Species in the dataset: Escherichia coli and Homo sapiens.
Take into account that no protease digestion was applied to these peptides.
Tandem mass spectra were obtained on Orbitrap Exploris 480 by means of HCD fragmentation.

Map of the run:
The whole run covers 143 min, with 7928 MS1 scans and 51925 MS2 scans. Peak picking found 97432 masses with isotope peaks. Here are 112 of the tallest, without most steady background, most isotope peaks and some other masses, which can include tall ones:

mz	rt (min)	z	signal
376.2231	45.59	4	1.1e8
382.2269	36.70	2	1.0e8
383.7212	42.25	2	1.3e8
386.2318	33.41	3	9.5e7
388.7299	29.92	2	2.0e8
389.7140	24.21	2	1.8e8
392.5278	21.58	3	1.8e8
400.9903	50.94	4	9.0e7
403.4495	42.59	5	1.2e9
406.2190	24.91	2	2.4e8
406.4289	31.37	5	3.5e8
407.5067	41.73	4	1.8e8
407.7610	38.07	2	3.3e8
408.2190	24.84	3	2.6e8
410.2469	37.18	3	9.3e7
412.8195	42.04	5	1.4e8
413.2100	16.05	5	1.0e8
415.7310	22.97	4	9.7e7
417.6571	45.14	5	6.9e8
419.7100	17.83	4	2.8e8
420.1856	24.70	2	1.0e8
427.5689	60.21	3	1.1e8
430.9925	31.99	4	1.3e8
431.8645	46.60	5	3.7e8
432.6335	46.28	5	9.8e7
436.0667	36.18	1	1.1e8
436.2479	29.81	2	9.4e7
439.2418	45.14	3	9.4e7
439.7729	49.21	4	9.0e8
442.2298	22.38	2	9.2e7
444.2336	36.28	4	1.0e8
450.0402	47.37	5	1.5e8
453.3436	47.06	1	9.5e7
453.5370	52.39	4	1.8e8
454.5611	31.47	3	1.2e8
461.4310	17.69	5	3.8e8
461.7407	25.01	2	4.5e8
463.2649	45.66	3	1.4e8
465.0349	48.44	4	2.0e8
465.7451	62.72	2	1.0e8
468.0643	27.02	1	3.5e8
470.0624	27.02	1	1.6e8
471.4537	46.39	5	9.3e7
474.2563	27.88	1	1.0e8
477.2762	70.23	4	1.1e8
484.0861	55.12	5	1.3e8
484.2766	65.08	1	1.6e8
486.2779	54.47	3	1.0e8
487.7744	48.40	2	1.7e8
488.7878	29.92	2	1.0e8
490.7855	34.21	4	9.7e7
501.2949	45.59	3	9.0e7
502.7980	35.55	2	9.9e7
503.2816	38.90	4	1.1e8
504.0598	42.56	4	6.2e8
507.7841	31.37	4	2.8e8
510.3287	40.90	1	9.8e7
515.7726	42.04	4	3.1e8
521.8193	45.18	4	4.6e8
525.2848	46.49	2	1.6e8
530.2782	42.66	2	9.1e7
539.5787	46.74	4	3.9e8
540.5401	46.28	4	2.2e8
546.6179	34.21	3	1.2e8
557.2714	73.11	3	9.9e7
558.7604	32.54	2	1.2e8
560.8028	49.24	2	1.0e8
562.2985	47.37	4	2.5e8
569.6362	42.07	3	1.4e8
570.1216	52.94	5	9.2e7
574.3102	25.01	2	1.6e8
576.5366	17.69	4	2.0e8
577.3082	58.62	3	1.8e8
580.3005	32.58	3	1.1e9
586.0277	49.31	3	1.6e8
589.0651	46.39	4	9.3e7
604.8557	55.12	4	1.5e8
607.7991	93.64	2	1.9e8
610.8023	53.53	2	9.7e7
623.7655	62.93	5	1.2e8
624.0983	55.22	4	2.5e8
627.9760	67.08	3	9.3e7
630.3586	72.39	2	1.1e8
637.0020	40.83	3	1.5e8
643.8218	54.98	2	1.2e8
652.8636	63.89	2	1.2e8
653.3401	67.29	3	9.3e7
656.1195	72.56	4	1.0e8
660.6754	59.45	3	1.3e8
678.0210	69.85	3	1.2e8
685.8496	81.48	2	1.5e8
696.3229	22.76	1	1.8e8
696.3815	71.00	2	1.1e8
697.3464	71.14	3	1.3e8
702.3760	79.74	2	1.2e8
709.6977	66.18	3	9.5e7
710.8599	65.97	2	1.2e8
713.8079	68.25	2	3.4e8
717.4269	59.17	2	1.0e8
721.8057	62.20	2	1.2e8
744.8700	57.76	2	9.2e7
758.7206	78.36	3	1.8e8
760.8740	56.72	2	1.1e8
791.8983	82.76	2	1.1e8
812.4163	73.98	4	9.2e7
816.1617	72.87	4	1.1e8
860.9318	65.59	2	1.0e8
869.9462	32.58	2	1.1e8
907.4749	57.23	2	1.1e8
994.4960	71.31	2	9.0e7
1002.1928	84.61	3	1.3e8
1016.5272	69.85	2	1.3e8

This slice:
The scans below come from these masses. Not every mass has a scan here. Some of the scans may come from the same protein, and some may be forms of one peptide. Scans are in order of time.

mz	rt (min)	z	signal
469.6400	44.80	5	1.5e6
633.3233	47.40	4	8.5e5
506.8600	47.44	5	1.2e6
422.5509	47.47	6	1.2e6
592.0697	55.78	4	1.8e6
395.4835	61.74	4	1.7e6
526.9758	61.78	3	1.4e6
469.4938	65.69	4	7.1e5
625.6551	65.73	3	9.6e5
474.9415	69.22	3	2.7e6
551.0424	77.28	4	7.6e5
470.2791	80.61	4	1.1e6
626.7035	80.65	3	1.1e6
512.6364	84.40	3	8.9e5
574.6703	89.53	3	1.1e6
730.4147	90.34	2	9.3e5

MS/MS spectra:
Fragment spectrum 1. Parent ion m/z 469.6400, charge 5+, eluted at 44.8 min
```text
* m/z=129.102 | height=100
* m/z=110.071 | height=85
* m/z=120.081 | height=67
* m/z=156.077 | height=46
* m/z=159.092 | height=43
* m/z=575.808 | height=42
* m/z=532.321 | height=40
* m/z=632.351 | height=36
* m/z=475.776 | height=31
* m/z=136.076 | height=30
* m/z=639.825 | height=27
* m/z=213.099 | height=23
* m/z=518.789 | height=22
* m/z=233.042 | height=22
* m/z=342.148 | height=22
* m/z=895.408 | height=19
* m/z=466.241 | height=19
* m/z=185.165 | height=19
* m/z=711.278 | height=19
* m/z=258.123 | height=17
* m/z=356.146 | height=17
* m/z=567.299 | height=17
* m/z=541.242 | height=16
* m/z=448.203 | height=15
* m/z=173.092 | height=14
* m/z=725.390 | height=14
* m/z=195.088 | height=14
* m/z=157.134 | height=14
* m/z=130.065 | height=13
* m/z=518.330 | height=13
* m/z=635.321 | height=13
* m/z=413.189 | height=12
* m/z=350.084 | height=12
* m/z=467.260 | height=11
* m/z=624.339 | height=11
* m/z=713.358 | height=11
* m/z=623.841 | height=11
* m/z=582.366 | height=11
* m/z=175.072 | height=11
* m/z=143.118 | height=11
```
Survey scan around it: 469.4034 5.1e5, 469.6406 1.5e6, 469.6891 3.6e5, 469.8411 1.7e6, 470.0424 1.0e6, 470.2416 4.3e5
Match: DSHFSHLAWINTPRKNGGLGH (90%)
Source protein: Thioredoxin-dependent peroxide reductase, mitochondrial (PRDX3, P30048)
Fragment matches: y1 at 156.077, y2 at 213.099, y10++ at 518.789, y11++ at 575.808, y12++ at 632.351, y13++ at 725.390, b6 at 711.278, b6++ at 356.146, b8 at 895.408, b8++ at 448.203, b9++ at 541.242, y2-H2O at 195.088, y11-NH3++ at 567.299, y12-NH3++ at 623.841, a2 at 175.072, precursor-NH3^5 at 466.241, internal AW at 258.123, imm H at 110.071, imm F at 120.081, imm W at 159.092, y12-NH3++ iso1 at 624.339

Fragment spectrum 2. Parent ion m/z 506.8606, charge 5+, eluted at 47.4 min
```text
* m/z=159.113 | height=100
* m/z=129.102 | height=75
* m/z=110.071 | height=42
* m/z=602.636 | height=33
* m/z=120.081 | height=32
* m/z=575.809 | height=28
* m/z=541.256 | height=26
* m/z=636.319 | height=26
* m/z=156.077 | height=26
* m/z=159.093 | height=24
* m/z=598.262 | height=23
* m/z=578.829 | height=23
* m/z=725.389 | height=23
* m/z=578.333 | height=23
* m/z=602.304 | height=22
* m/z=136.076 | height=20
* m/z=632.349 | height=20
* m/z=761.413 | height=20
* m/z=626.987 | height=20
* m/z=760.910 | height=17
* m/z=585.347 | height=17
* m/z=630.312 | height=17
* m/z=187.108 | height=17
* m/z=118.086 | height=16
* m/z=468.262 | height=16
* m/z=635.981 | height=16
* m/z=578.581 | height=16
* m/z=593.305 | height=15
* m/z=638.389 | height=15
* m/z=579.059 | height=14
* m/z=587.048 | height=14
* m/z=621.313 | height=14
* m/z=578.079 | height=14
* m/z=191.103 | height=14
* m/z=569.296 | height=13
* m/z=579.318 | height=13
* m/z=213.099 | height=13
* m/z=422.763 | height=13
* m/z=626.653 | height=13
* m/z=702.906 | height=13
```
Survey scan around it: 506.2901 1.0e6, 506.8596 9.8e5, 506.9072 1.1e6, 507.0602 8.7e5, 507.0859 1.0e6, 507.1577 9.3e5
Relative to scan 1, the neutral mass is about 186.10 Da heavier. The peaks in common include scan 1's y1, y2, y11++, y12++ and y13++. Shifted by that mass, divided by the ion's charge: scan 1's b8++ to 541.256 (b10++ here).
Match: SVDSHFSHLAWINTPRKNGGLGH (90%)
Source protein: Thioredoxin-dependent peroxide reductase, mitochondrial (PRDX3, P30048)
Fragment matches: y1 at 156.077, y2 at 213.099, y9++ at 468.262, y11++ at 575.809, y12++ at 632.349, y13++ at 725.389, y14++ at 760.910, b2 at 187.108, b10++ at 541.256, a2 at 159.113, imm H at 110.071, imm F at 120.081, imm W at 159.093, y14++ iso1 at 761.413

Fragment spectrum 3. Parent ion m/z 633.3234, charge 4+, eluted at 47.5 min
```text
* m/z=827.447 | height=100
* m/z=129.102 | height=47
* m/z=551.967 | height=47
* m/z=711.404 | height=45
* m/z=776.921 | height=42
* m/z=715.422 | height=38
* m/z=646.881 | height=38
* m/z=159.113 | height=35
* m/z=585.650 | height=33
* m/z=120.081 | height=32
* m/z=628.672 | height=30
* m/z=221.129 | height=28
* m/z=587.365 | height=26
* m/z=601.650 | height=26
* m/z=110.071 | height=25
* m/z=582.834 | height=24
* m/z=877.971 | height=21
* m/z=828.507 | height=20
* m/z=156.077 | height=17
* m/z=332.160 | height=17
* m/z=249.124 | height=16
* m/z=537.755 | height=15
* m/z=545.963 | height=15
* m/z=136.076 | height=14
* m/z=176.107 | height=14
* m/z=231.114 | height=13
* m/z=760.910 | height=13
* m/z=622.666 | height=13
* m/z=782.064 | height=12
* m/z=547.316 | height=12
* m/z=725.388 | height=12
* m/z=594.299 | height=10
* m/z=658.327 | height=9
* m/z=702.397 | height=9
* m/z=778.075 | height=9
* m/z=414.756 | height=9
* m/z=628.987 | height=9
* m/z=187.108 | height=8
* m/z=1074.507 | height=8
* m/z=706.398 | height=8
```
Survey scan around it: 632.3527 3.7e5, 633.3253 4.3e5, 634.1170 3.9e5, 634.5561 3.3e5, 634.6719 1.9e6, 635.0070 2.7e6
The same neutral mass as scan 2, at another charge and at about the same time. The peaks in common include that scan's b2, y1, y13++ and y14++.
Match: SVDSHFSHLAWINTPRKNGGLGH (60%)
Source protein: Thioredoxin-dependent peroxide reductase, mitochondrial (PRDX3, P30048), if the peptide is right
Fragment matches: y1 at 156.077, y13++ at 725.388, y14++ at 760.910, y21+++ at 782.064, b2 at 187.108, a2 at 159.113, imm H at 110.071, imm F at 120.081

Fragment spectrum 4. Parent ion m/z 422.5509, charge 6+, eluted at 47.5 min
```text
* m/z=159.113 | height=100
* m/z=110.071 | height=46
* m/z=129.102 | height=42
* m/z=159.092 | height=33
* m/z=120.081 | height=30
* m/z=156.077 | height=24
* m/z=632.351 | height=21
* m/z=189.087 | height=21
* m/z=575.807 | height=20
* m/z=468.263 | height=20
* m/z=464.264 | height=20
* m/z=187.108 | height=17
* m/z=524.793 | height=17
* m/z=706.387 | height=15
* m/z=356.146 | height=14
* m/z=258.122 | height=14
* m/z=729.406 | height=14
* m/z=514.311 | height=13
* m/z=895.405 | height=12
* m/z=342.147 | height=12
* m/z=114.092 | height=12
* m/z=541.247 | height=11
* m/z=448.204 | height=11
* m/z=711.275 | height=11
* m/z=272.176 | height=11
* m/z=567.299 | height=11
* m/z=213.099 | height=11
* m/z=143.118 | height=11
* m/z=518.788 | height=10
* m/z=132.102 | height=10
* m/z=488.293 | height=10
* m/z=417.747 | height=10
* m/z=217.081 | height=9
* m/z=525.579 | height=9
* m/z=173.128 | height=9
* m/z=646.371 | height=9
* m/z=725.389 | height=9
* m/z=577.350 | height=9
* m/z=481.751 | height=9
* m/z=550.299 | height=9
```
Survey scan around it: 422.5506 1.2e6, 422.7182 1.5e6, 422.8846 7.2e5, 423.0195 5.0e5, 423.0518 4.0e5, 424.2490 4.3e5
The same neutral mass as scan 2, at another charge and at about the same time. Shared peaks include that scan's b2, y1, y2, y9++, y11++, y12++ and y13++.
Match: SVDSHFSHLAWINTPRKNGGLGH (90%)
Source protein: Thioredoxin-dependent peroxide reductase, mitochondrial (PRDX3, P30048)
Fragment matches: y1 at 156.077, y2 at 213.099, y9++ at 468.263, y10++ at 518.788, y11++ at 575.807, y12++ at 632.351, y13++ at 725.389, b2 at 187.108, y11-NH3++ at 567.299, a2 at 159.113, internal AW at 258.122, imm H at 110.071, imm F at 120.081, imm W at 159.092

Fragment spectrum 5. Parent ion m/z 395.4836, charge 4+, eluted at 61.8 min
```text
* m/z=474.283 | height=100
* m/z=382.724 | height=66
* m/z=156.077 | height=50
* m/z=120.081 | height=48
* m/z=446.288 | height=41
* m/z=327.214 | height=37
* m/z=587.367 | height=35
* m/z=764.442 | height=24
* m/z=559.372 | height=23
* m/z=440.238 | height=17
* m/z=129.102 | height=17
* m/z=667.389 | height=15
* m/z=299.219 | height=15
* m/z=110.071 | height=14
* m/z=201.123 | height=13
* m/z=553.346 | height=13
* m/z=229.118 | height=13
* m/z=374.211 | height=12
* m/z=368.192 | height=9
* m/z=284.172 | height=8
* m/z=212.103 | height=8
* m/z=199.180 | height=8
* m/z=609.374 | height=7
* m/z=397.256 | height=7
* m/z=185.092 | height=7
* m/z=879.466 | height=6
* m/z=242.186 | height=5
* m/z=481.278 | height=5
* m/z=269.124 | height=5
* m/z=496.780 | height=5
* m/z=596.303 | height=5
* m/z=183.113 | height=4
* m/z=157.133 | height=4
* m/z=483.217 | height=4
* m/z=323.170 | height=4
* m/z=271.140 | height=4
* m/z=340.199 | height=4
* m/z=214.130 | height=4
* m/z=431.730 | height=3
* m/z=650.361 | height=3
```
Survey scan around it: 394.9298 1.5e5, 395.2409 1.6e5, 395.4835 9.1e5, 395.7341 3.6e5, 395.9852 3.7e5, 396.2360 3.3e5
Match: RGLFIIDPNGVIKH (99%)
Source protein: Thioredoxin-dependent peroxide reductase, mitochondrial (PRDX3, P30048)
Fragment matches: y1 at 156.077, y2 at 284.172, y3 at 397.256, y5 at 553.346, y6 at 667.389, y7 at 764.442, y7++ at 382.724, y8 at 879.466, y8++ at 440.238, y9++ at 496.780, b2 at 214.130, b3 at 327.214, b4 at 474.283, b5 at 587.367, y6-NH3 at 650.361, y7-NH3++ at 374.211, a3 at 299.219, a4 at 446.288, a5 at 559.372, internal ID-CO at 201.123, internal PN at 212.103, internal ID at 229.118, internal IK at 242.186, internal PNG at 269.124, internal NGV at 271.140, internal PNGV at 368.192, internal PNGVI at 481.278, internal PNGVIK at 609.374, imm H at 110.071, imm F at 120.081

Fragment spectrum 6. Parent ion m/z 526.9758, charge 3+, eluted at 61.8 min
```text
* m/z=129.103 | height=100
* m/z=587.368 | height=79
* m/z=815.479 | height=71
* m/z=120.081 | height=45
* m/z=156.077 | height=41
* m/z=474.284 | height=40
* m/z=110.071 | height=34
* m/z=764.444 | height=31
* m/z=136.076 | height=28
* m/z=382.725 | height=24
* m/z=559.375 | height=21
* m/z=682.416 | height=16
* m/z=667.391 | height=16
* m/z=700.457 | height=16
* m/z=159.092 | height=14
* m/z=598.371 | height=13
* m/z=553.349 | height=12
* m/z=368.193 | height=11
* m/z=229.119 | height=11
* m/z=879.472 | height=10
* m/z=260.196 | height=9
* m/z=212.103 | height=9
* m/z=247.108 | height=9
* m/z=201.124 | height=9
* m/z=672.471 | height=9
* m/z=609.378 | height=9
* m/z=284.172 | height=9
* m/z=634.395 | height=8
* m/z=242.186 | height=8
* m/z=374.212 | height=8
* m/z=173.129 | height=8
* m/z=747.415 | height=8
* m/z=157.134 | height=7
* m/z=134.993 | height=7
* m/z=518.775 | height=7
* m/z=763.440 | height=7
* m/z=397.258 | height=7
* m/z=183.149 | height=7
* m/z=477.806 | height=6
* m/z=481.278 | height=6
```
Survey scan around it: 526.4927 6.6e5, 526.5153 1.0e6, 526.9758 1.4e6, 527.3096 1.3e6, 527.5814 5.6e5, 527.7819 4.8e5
The same neutral mass as scan 5, in a different charge state and at about the same time. Recurring here: scan 5's y1, y2, y3, y5, y6, y7, y7++ and y8.
Match: RGLFIIDPNGVIKH (99%)
Source protein: Thioredoxin-dependent peroxide reductase, mitochondrial (PRDX3, P30048)
Fragment matches: y1 at 156.077, y2 at 284.172, y3 at 397.258, y5 at 553.349, y6 at 667.391, y7 at 764.444, y7++ at 382.725, y8 at 879.472, b4 at 474.284, b5 at 587.368, b6 at 700.457, b7 at 815.479, y7-NH3 at 747.415, y7-NH3++ at 374.212, a5 at 559.375, internal ID-CO at 201.124, internal PN at 212.103, internal ID at 229.119, internal IK at 242.186, internal PNGV at 368.193, internal PNGVI at 481.278, internal PNGVIK at 609.378, imm H at 110.071, imm F at 120.081

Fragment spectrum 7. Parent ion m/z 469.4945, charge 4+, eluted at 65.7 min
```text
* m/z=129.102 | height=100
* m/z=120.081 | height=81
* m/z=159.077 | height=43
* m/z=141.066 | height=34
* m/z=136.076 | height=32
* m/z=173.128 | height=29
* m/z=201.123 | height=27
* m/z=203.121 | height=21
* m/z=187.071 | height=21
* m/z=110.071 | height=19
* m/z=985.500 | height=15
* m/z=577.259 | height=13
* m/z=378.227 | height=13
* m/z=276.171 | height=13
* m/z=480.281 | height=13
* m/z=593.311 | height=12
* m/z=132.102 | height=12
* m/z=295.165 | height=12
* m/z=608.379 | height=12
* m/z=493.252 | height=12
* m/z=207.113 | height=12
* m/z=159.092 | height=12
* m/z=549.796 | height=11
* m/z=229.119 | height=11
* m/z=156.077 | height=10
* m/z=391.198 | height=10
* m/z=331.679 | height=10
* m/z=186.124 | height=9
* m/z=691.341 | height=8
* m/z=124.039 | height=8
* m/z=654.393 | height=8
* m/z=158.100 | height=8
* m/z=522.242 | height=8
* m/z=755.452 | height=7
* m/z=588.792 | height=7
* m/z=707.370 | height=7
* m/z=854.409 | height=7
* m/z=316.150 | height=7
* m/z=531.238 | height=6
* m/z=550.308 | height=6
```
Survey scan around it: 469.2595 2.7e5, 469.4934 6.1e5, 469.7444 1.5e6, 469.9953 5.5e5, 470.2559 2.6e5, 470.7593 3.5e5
Match: GEFKDLSLDDFKGKYL (99%)
Source protein: Thioredoxin-dependent peroxide reductase, mitochondrial (PRDX3, P30048)
Fragment matches: y1 at 132.102, y2 at 295.165, y4 at 480.281, y5 at 608.379, y6 at 755.452, y6++ at 378.227, y8 at 985.500, y8++ at 493.252, y9++ at 549.796, y10++ at 593.311, y12++ at 707.370, b2 at 187.071, b5 at 577.259, a2 at 159.077, internal LS-CO at 173.128, internal KG at 186.124, internal LS at 201.123, internal DL at 229.119, internal FK at 276.171, internal DLS at 316.150, internal FKD at 391.198, imm F at 120.081, imm Y at 136.076

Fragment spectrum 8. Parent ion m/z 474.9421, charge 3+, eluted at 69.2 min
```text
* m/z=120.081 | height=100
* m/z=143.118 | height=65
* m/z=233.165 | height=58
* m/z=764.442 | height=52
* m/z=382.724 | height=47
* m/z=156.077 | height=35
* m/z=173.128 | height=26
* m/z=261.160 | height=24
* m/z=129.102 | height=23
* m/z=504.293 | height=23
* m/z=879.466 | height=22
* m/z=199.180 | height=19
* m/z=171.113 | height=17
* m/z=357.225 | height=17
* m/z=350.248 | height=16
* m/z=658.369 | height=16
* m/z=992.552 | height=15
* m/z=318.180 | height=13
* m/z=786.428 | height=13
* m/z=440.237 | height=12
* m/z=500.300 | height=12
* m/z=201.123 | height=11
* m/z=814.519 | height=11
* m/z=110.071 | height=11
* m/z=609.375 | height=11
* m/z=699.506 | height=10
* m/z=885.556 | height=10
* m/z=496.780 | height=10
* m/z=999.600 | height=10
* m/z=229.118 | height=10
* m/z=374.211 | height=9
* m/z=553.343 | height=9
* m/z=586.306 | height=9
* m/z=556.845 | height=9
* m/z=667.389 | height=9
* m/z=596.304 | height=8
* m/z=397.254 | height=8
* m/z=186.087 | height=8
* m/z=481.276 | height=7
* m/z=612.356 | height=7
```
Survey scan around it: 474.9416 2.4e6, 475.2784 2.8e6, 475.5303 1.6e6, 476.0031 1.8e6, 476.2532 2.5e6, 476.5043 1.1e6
Compared with scan 5, this peptide measures about 156.10 Da lighter. Recurring here: that scan's y3, y5, y6, y7, y7++, y8, y8++ and y9++. Shifted by that mass: that scan's b3 to 171.113 (b2 here), b4 to 318.180 (b3 here).
Match: GLFIIDPNGVIKH (99%)
Source protein: Thioredoxin-dependent peroxide reductase, mitochondrial (PRDX3, P30048)
Fragment matches: y1 at 156.077, y3 at 397.254, y5 at 553.343, y6 at 667.389, y7 at 764.442, y7++ at 382.724, y8 at 879.466, y8++ at 440.237, y9 at 992.552, y9++ at 496.780, b2 at 171.113, b3 at 318.180, y7-NH3++ at 374.211, a2 at 143.118, internal ID at 229.118, internal LF-CO at 233.165, internal LF at 261.160, internal PNGVI at 481.276, internal PNGVIK at 609.375, imm H at 110.071, imm F at 120.081
Likely interfering peptide: SLRFPGQLNADLRKLAV/4 at m/z 475.28, with b2 at 201.123, b3 at 357.225, b4 at 504.293, b6 at 658.369, b7 at 786.428, y7 at 814.519, y8 at 885.556, y9 at 999.600

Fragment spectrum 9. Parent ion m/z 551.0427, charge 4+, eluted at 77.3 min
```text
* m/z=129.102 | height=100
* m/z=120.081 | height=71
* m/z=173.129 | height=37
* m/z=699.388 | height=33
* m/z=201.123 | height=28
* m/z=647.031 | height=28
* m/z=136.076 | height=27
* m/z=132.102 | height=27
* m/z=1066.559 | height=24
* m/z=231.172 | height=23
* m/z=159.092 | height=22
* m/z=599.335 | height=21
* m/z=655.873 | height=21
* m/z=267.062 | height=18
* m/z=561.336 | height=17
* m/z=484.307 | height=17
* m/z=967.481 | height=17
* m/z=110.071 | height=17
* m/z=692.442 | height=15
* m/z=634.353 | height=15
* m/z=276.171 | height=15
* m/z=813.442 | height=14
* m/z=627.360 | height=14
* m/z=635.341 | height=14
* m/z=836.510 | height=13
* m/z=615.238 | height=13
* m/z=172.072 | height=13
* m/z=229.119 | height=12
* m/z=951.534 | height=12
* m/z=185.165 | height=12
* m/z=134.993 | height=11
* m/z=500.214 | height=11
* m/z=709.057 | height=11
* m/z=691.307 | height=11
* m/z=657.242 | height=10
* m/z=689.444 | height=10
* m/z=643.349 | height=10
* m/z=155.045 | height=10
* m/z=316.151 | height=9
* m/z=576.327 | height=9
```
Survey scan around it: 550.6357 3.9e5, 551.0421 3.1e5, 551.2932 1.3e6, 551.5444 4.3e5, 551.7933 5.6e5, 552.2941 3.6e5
Match: NGEFKDLSLDDFKGKYLVL (99%)
Source protein: Thioredoxin-dependent peroxide reductase, mitochondrial (PRDX3, P30048)
Fragment matches: y1 at 132.102, y2 at 231.172, y6 at 692.442, y8++ at 484.307, y10++ at 599.335, y11++ at 655.873, y12++ at 699.388, y14++ at 813.442, y16+++ at 634.353, b2 at 172.072, b6 at 691.307, b2-NH3 at 155.045, internal DLS at 316.151, imm F at 120.081, imm Y at 136.076

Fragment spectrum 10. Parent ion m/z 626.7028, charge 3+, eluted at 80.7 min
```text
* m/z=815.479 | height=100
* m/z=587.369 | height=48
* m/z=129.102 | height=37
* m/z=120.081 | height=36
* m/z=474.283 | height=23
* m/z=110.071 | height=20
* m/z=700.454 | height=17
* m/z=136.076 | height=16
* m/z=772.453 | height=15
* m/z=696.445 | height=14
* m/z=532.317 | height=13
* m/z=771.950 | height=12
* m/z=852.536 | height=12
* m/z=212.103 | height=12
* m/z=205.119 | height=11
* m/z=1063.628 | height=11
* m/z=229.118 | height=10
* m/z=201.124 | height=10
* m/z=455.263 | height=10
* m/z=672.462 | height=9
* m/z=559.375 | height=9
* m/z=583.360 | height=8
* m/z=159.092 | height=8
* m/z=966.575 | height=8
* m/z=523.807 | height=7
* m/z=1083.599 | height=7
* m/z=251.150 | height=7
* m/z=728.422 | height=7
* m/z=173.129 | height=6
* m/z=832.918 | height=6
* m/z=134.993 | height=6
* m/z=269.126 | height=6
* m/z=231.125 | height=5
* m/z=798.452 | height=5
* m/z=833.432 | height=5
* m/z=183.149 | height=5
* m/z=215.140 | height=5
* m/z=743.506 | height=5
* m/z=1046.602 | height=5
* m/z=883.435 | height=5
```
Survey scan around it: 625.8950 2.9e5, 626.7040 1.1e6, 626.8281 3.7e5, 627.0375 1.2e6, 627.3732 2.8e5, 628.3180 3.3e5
Compared with scan 6, the neutral mass is about 299.18 Da heavier. The peaks in common include scan 6's b4, b5, b6 and b7. Moved by the same mass: scan 6's y1 to 455.263 (y4 here), y2 to 583.360 (y5 here), y3 to 696.445 (y6 here), y5 to 852.536 (y8 here), y6 to 966.575 (y9 here).
Match: RGLFIIDPNGVIKHLSV (99%)
Source protein: Thioredoxin-dependent peroxide reductase, mitochondrial (PRDX3, P30048)
Fragment matches: y2 at 205.119, y4 at 455.263, y5 at 583.360, y6 at 696.445, y8 at 852.536, y9 at 966.575, y10 at 1063.628, y10++ at 532.317, b4 at 474.283, b5 at 587.369, b6 at 700.454, b7 at 815.479, b10 at 1083.599, y10-NH3 at 1046.602, y10-NH3++ at 523.807, b7-NH3 at 798.452, b14-H2O++ at 771.950, b14-NH3++ at 772.453, a5 at 559.375, a6 at 672.462, internal LS-CO at 173.129, internal LS at 201.124, internal PN at 212.103, internal ID at 229.118, internal HL at 251.150, internal PNG at 269.126, imm H at 110.071, imm F at 120.081

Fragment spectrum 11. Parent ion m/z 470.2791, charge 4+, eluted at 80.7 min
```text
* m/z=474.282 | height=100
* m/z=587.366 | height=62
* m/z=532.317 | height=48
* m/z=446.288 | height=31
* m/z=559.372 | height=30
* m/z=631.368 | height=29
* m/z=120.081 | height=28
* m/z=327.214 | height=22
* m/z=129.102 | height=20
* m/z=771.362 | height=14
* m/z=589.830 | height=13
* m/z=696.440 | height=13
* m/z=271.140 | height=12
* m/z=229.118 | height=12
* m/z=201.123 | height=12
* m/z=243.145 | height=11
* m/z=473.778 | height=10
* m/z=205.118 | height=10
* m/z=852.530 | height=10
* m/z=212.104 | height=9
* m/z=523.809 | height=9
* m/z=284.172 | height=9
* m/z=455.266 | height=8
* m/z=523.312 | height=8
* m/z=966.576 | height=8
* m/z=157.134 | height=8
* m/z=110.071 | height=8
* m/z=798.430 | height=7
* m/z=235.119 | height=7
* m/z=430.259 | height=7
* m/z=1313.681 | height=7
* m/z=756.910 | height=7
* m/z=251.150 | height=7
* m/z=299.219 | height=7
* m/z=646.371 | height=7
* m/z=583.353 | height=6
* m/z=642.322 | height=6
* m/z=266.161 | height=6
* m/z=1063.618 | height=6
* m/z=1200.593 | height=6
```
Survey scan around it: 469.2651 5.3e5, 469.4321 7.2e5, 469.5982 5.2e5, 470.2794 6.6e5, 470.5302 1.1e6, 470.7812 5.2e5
The same neutral mass as scan 10, at another charge and at about the same time. Recurring here: scan 10's y2, y4, y5, y6, y8, y9, y10 and y10++.
Match: RGLFIIDPNGVIKHLSV (99%)
Source protein: Thioredoxin-dependent peroxide reductase, mitochondrial (PRDX3, P30048)
Fragment matches: y2 at 205.118, y4 at 455.266, y5 at 583.353, y6 at 696.440, y8 at 852.530, y9 at 966.576, y10 at 1063.618, y10++ at 532.317, y11++ at 589.830, y12++ at 646.371, b3 at 327.214, b4 at 474.282, b5 at 587.366, y10-H2O++ at 523.312, a3 at 299.219, a4 at 446.288, a5 at 559.372, internal LS at 201.123, internal PN at 212.104, internal ID at 229.118, internal HL at 251.150, internal KH at 266.161, internal NGV at 271.140, imm H at 110.071, imm F at 120.081, y10-H2O++ iso1 at 523.809

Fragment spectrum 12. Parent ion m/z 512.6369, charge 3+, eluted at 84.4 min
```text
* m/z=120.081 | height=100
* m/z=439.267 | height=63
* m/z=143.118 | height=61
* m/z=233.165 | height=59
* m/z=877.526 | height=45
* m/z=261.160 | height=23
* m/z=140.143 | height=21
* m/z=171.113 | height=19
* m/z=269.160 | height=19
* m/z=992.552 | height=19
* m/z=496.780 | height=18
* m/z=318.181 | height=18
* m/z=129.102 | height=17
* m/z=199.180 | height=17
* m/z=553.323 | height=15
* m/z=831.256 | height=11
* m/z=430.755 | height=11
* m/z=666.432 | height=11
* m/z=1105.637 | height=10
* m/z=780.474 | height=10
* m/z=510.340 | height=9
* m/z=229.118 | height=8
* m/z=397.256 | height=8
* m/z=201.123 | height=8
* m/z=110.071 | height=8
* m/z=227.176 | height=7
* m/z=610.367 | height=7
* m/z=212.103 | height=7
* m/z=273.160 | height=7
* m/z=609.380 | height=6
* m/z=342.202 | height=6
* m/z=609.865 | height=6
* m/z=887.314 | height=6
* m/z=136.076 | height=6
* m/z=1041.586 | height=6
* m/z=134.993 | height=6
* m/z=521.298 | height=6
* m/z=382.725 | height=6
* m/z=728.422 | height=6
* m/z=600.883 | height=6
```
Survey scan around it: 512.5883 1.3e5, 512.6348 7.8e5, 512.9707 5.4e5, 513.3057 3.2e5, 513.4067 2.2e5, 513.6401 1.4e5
Relative to scan 8, this peptide measures about 113.08 Da heavier. The peaks in common include scan 8's b2 and b3. Moved by the same mass: scan 8's y1 to 269.160 (y2 here), y3 to 510.340 (y4 here), y5 to 666.432 (y6 here), y6 to 780.474 (y7 here), y7 to 877.526 (y8 here).
Match: GLFIIDPNGVIKHL (99%)
Source protein: Thioredoxin-dependent peroxide reductase, mitochondrial (PRDX3, P30048)
Fragment matches: y2 at 269.160, y3 at 397.256, y4 at 510.340, y6 at 666.432, y7 at 780.474, y8 at 877.526, y8++ at 439.267, y9 at 992.552, y9++ at 496.780, y10 at 1105.637, y10++ at 553.323, y11++ at 609.865, b2 at 171.113, b3 at 318.181, y8-NH3++ at 430.755, a2 at 143.118, internal II-CO at 199.180, internal ID-CO at 201.123, internal PN at 212.103, internal II at 227.176, internal ID at 229.118, internal LF-CO at 233.165, internal LF at 261.160, internal IID at 342.202, imm H at 110.071, imm F at 120.081, y11++ iso1 at 610.367

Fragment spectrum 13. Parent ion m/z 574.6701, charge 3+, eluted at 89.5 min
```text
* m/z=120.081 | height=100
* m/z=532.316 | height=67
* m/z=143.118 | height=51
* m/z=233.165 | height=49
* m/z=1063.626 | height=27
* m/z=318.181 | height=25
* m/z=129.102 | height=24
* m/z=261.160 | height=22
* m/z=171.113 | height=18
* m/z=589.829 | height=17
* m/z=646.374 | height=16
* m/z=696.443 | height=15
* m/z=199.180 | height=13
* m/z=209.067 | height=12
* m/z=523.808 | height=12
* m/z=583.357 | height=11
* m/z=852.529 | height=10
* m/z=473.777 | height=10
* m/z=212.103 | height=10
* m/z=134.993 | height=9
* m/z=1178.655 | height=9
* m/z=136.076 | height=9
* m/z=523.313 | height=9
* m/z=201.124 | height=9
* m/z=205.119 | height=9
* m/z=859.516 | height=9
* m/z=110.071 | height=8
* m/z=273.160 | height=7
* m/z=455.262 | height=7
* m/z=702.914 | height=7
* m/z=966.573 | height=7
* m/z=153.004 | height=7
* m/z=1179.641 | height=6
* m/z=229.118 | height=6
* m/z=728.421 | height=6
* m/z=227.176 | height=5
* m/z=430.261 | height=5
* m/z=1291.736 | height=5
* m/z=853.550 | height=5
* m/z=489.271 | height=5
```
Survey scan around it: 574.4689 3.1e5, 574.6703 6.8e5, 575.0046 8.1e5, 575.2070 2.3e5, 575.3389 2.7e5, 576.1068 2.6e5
Relative to scan 10, this peptide measures about 156.10 Da lighter. Recurring here: scan 10's y2, y4, y5, y6, y8, y9, y10 and y10++. Shifted by that mass: scan 10's b4 to 318.181 (b3 here).
Match: GLFIIDPNGVIKHLSV (99%)
Source protein: Thioredoxin-dependent peroxide reductase, mitochondrial (PRDX3, P30048)
Fragment matches: y2 at 205.119, y4 at 455.262, y5 at 583.357, y6 at 696.443, y8 at 852.529, y9 at 966.573, y10 at 1063.626, y10++ at 532.316, y11 at 1178.655, y11++ at 589.829, y12 at 1291.736, y12++ at 646.374, b2 at 171.113, b3 at 318.181, y10-H2O++ at 523.313, y10-NH3++ at 523.808, a2 at 143.118, internal II-CO at 199.180, internal LS at 201.124, internal PN at 212.103, internal II at 227.176, internal ID at 229.118, internal LF-CO at 233.165, internal LF at 261.160, internal FIID at 489.271, imm H at 110.071, imm F at 120.081

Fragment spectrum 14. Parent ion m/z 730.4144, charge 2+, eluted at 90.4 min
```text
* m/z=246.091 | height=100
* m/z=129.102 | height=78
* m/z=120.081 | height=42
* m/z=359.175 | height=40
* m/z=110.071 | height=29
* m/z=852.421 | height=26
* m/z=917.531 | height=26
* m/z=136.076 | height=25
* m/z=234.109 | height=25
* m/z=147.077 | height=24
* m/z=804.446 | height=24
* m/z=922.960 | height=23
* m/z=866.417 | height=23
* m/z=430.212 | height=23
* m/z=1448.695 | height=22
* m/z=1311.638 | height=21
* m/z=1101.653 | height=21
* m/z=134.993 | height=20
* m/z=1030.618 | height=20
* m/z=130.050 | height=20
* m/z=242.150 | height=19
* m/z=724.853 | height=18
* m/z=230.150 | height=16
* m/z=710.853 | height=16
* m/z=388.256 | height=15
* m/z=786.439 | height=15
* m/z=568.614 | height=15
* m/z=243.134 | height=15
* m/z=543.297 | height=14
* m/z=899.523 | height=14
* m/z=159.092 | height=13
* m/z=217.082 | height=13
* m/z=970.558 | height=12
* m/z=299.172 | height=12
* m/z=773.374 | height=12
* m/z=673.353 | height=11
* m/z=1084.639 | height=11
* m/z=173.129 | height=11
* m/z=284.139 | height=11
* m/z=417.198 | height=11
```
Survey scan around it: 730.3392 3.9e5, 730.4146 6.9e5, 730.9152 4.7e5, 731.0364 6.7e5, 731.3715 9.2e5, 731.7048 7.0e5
Match: MNIALLSDLTKQI (99%)
Source protein: Thioredoxin-dependent peroxide reductase, mitochondrial (PRDX3, P30048)
Fragment matches: y3 at 388.256, y7 at 804.446, y8 at 917.531, y9 at 1030.618, y10 at 1101.653, b2 at 246.091, b3 at 359.175, b4 at 430.212, b5 at 543.297, y2-H2O at 242.150, y2-NH3 at 243.134, y7-H2O at 786.439, y8-H2O at 899.523, internal NIA at 299.172, internal SDLT at 417.198

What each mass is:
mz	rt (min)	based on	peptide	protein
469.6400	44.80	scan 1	DSHFSHLAWINTPRKNGGLGH	PRDX3
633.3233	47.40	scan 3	SVDSHFSHLAWINTPRKNGGLGH (uncertain)	PRDX3, if the peptide is right
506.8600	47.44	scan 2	SVDSHFSHLAWINTPRKNGGLGH	PRDX3
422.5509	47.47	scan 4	SVDSHFSHLAWINTPRKNGGLGH	PRDX3
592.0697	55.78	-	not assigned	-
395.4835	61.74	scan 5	RGLFIIDPNGVIKH	PRDX3
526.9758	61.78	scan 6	RGLFIIDPNGVIKH	PRDX3
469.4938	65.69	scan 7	GEFKDLSLDDFKGKYL	PRDX3
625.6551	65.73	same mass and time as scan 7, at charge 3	GEFKDLSLDDFKGKYL	PRDX3
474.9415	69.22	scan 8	GLFIIDPNGVIKH	PRDX3
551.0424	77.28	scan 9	NGEFKDLSLDDFKGKYLVL	PRDX3
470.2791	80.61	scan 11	RGLFIIDPNGVIKHLSV	PRDX3
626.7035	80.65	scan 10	RGLFIIDPNGVIKHLSV	PRDX3
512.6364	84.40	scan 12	GLFIIDPNGVIKHL	PRDX3
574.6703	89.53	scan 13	GLFIIDPNGVIKHLSV	PRDX3
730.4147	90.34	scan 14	MNIALLSDLTKQI	PRDX3

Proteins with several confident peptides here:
- Scans 1, 2, 4, 5, 6, 7, 8, 9, 10, 11, 12, 13 and 14: 10 peptides of Thioredoxin-dependent peroxide reductase, mitochondrial (PRDX3, P30048). These scans cover residues 79-97, 133-168 and 184-200 of its 256 residues. Scan 3 may belong here too.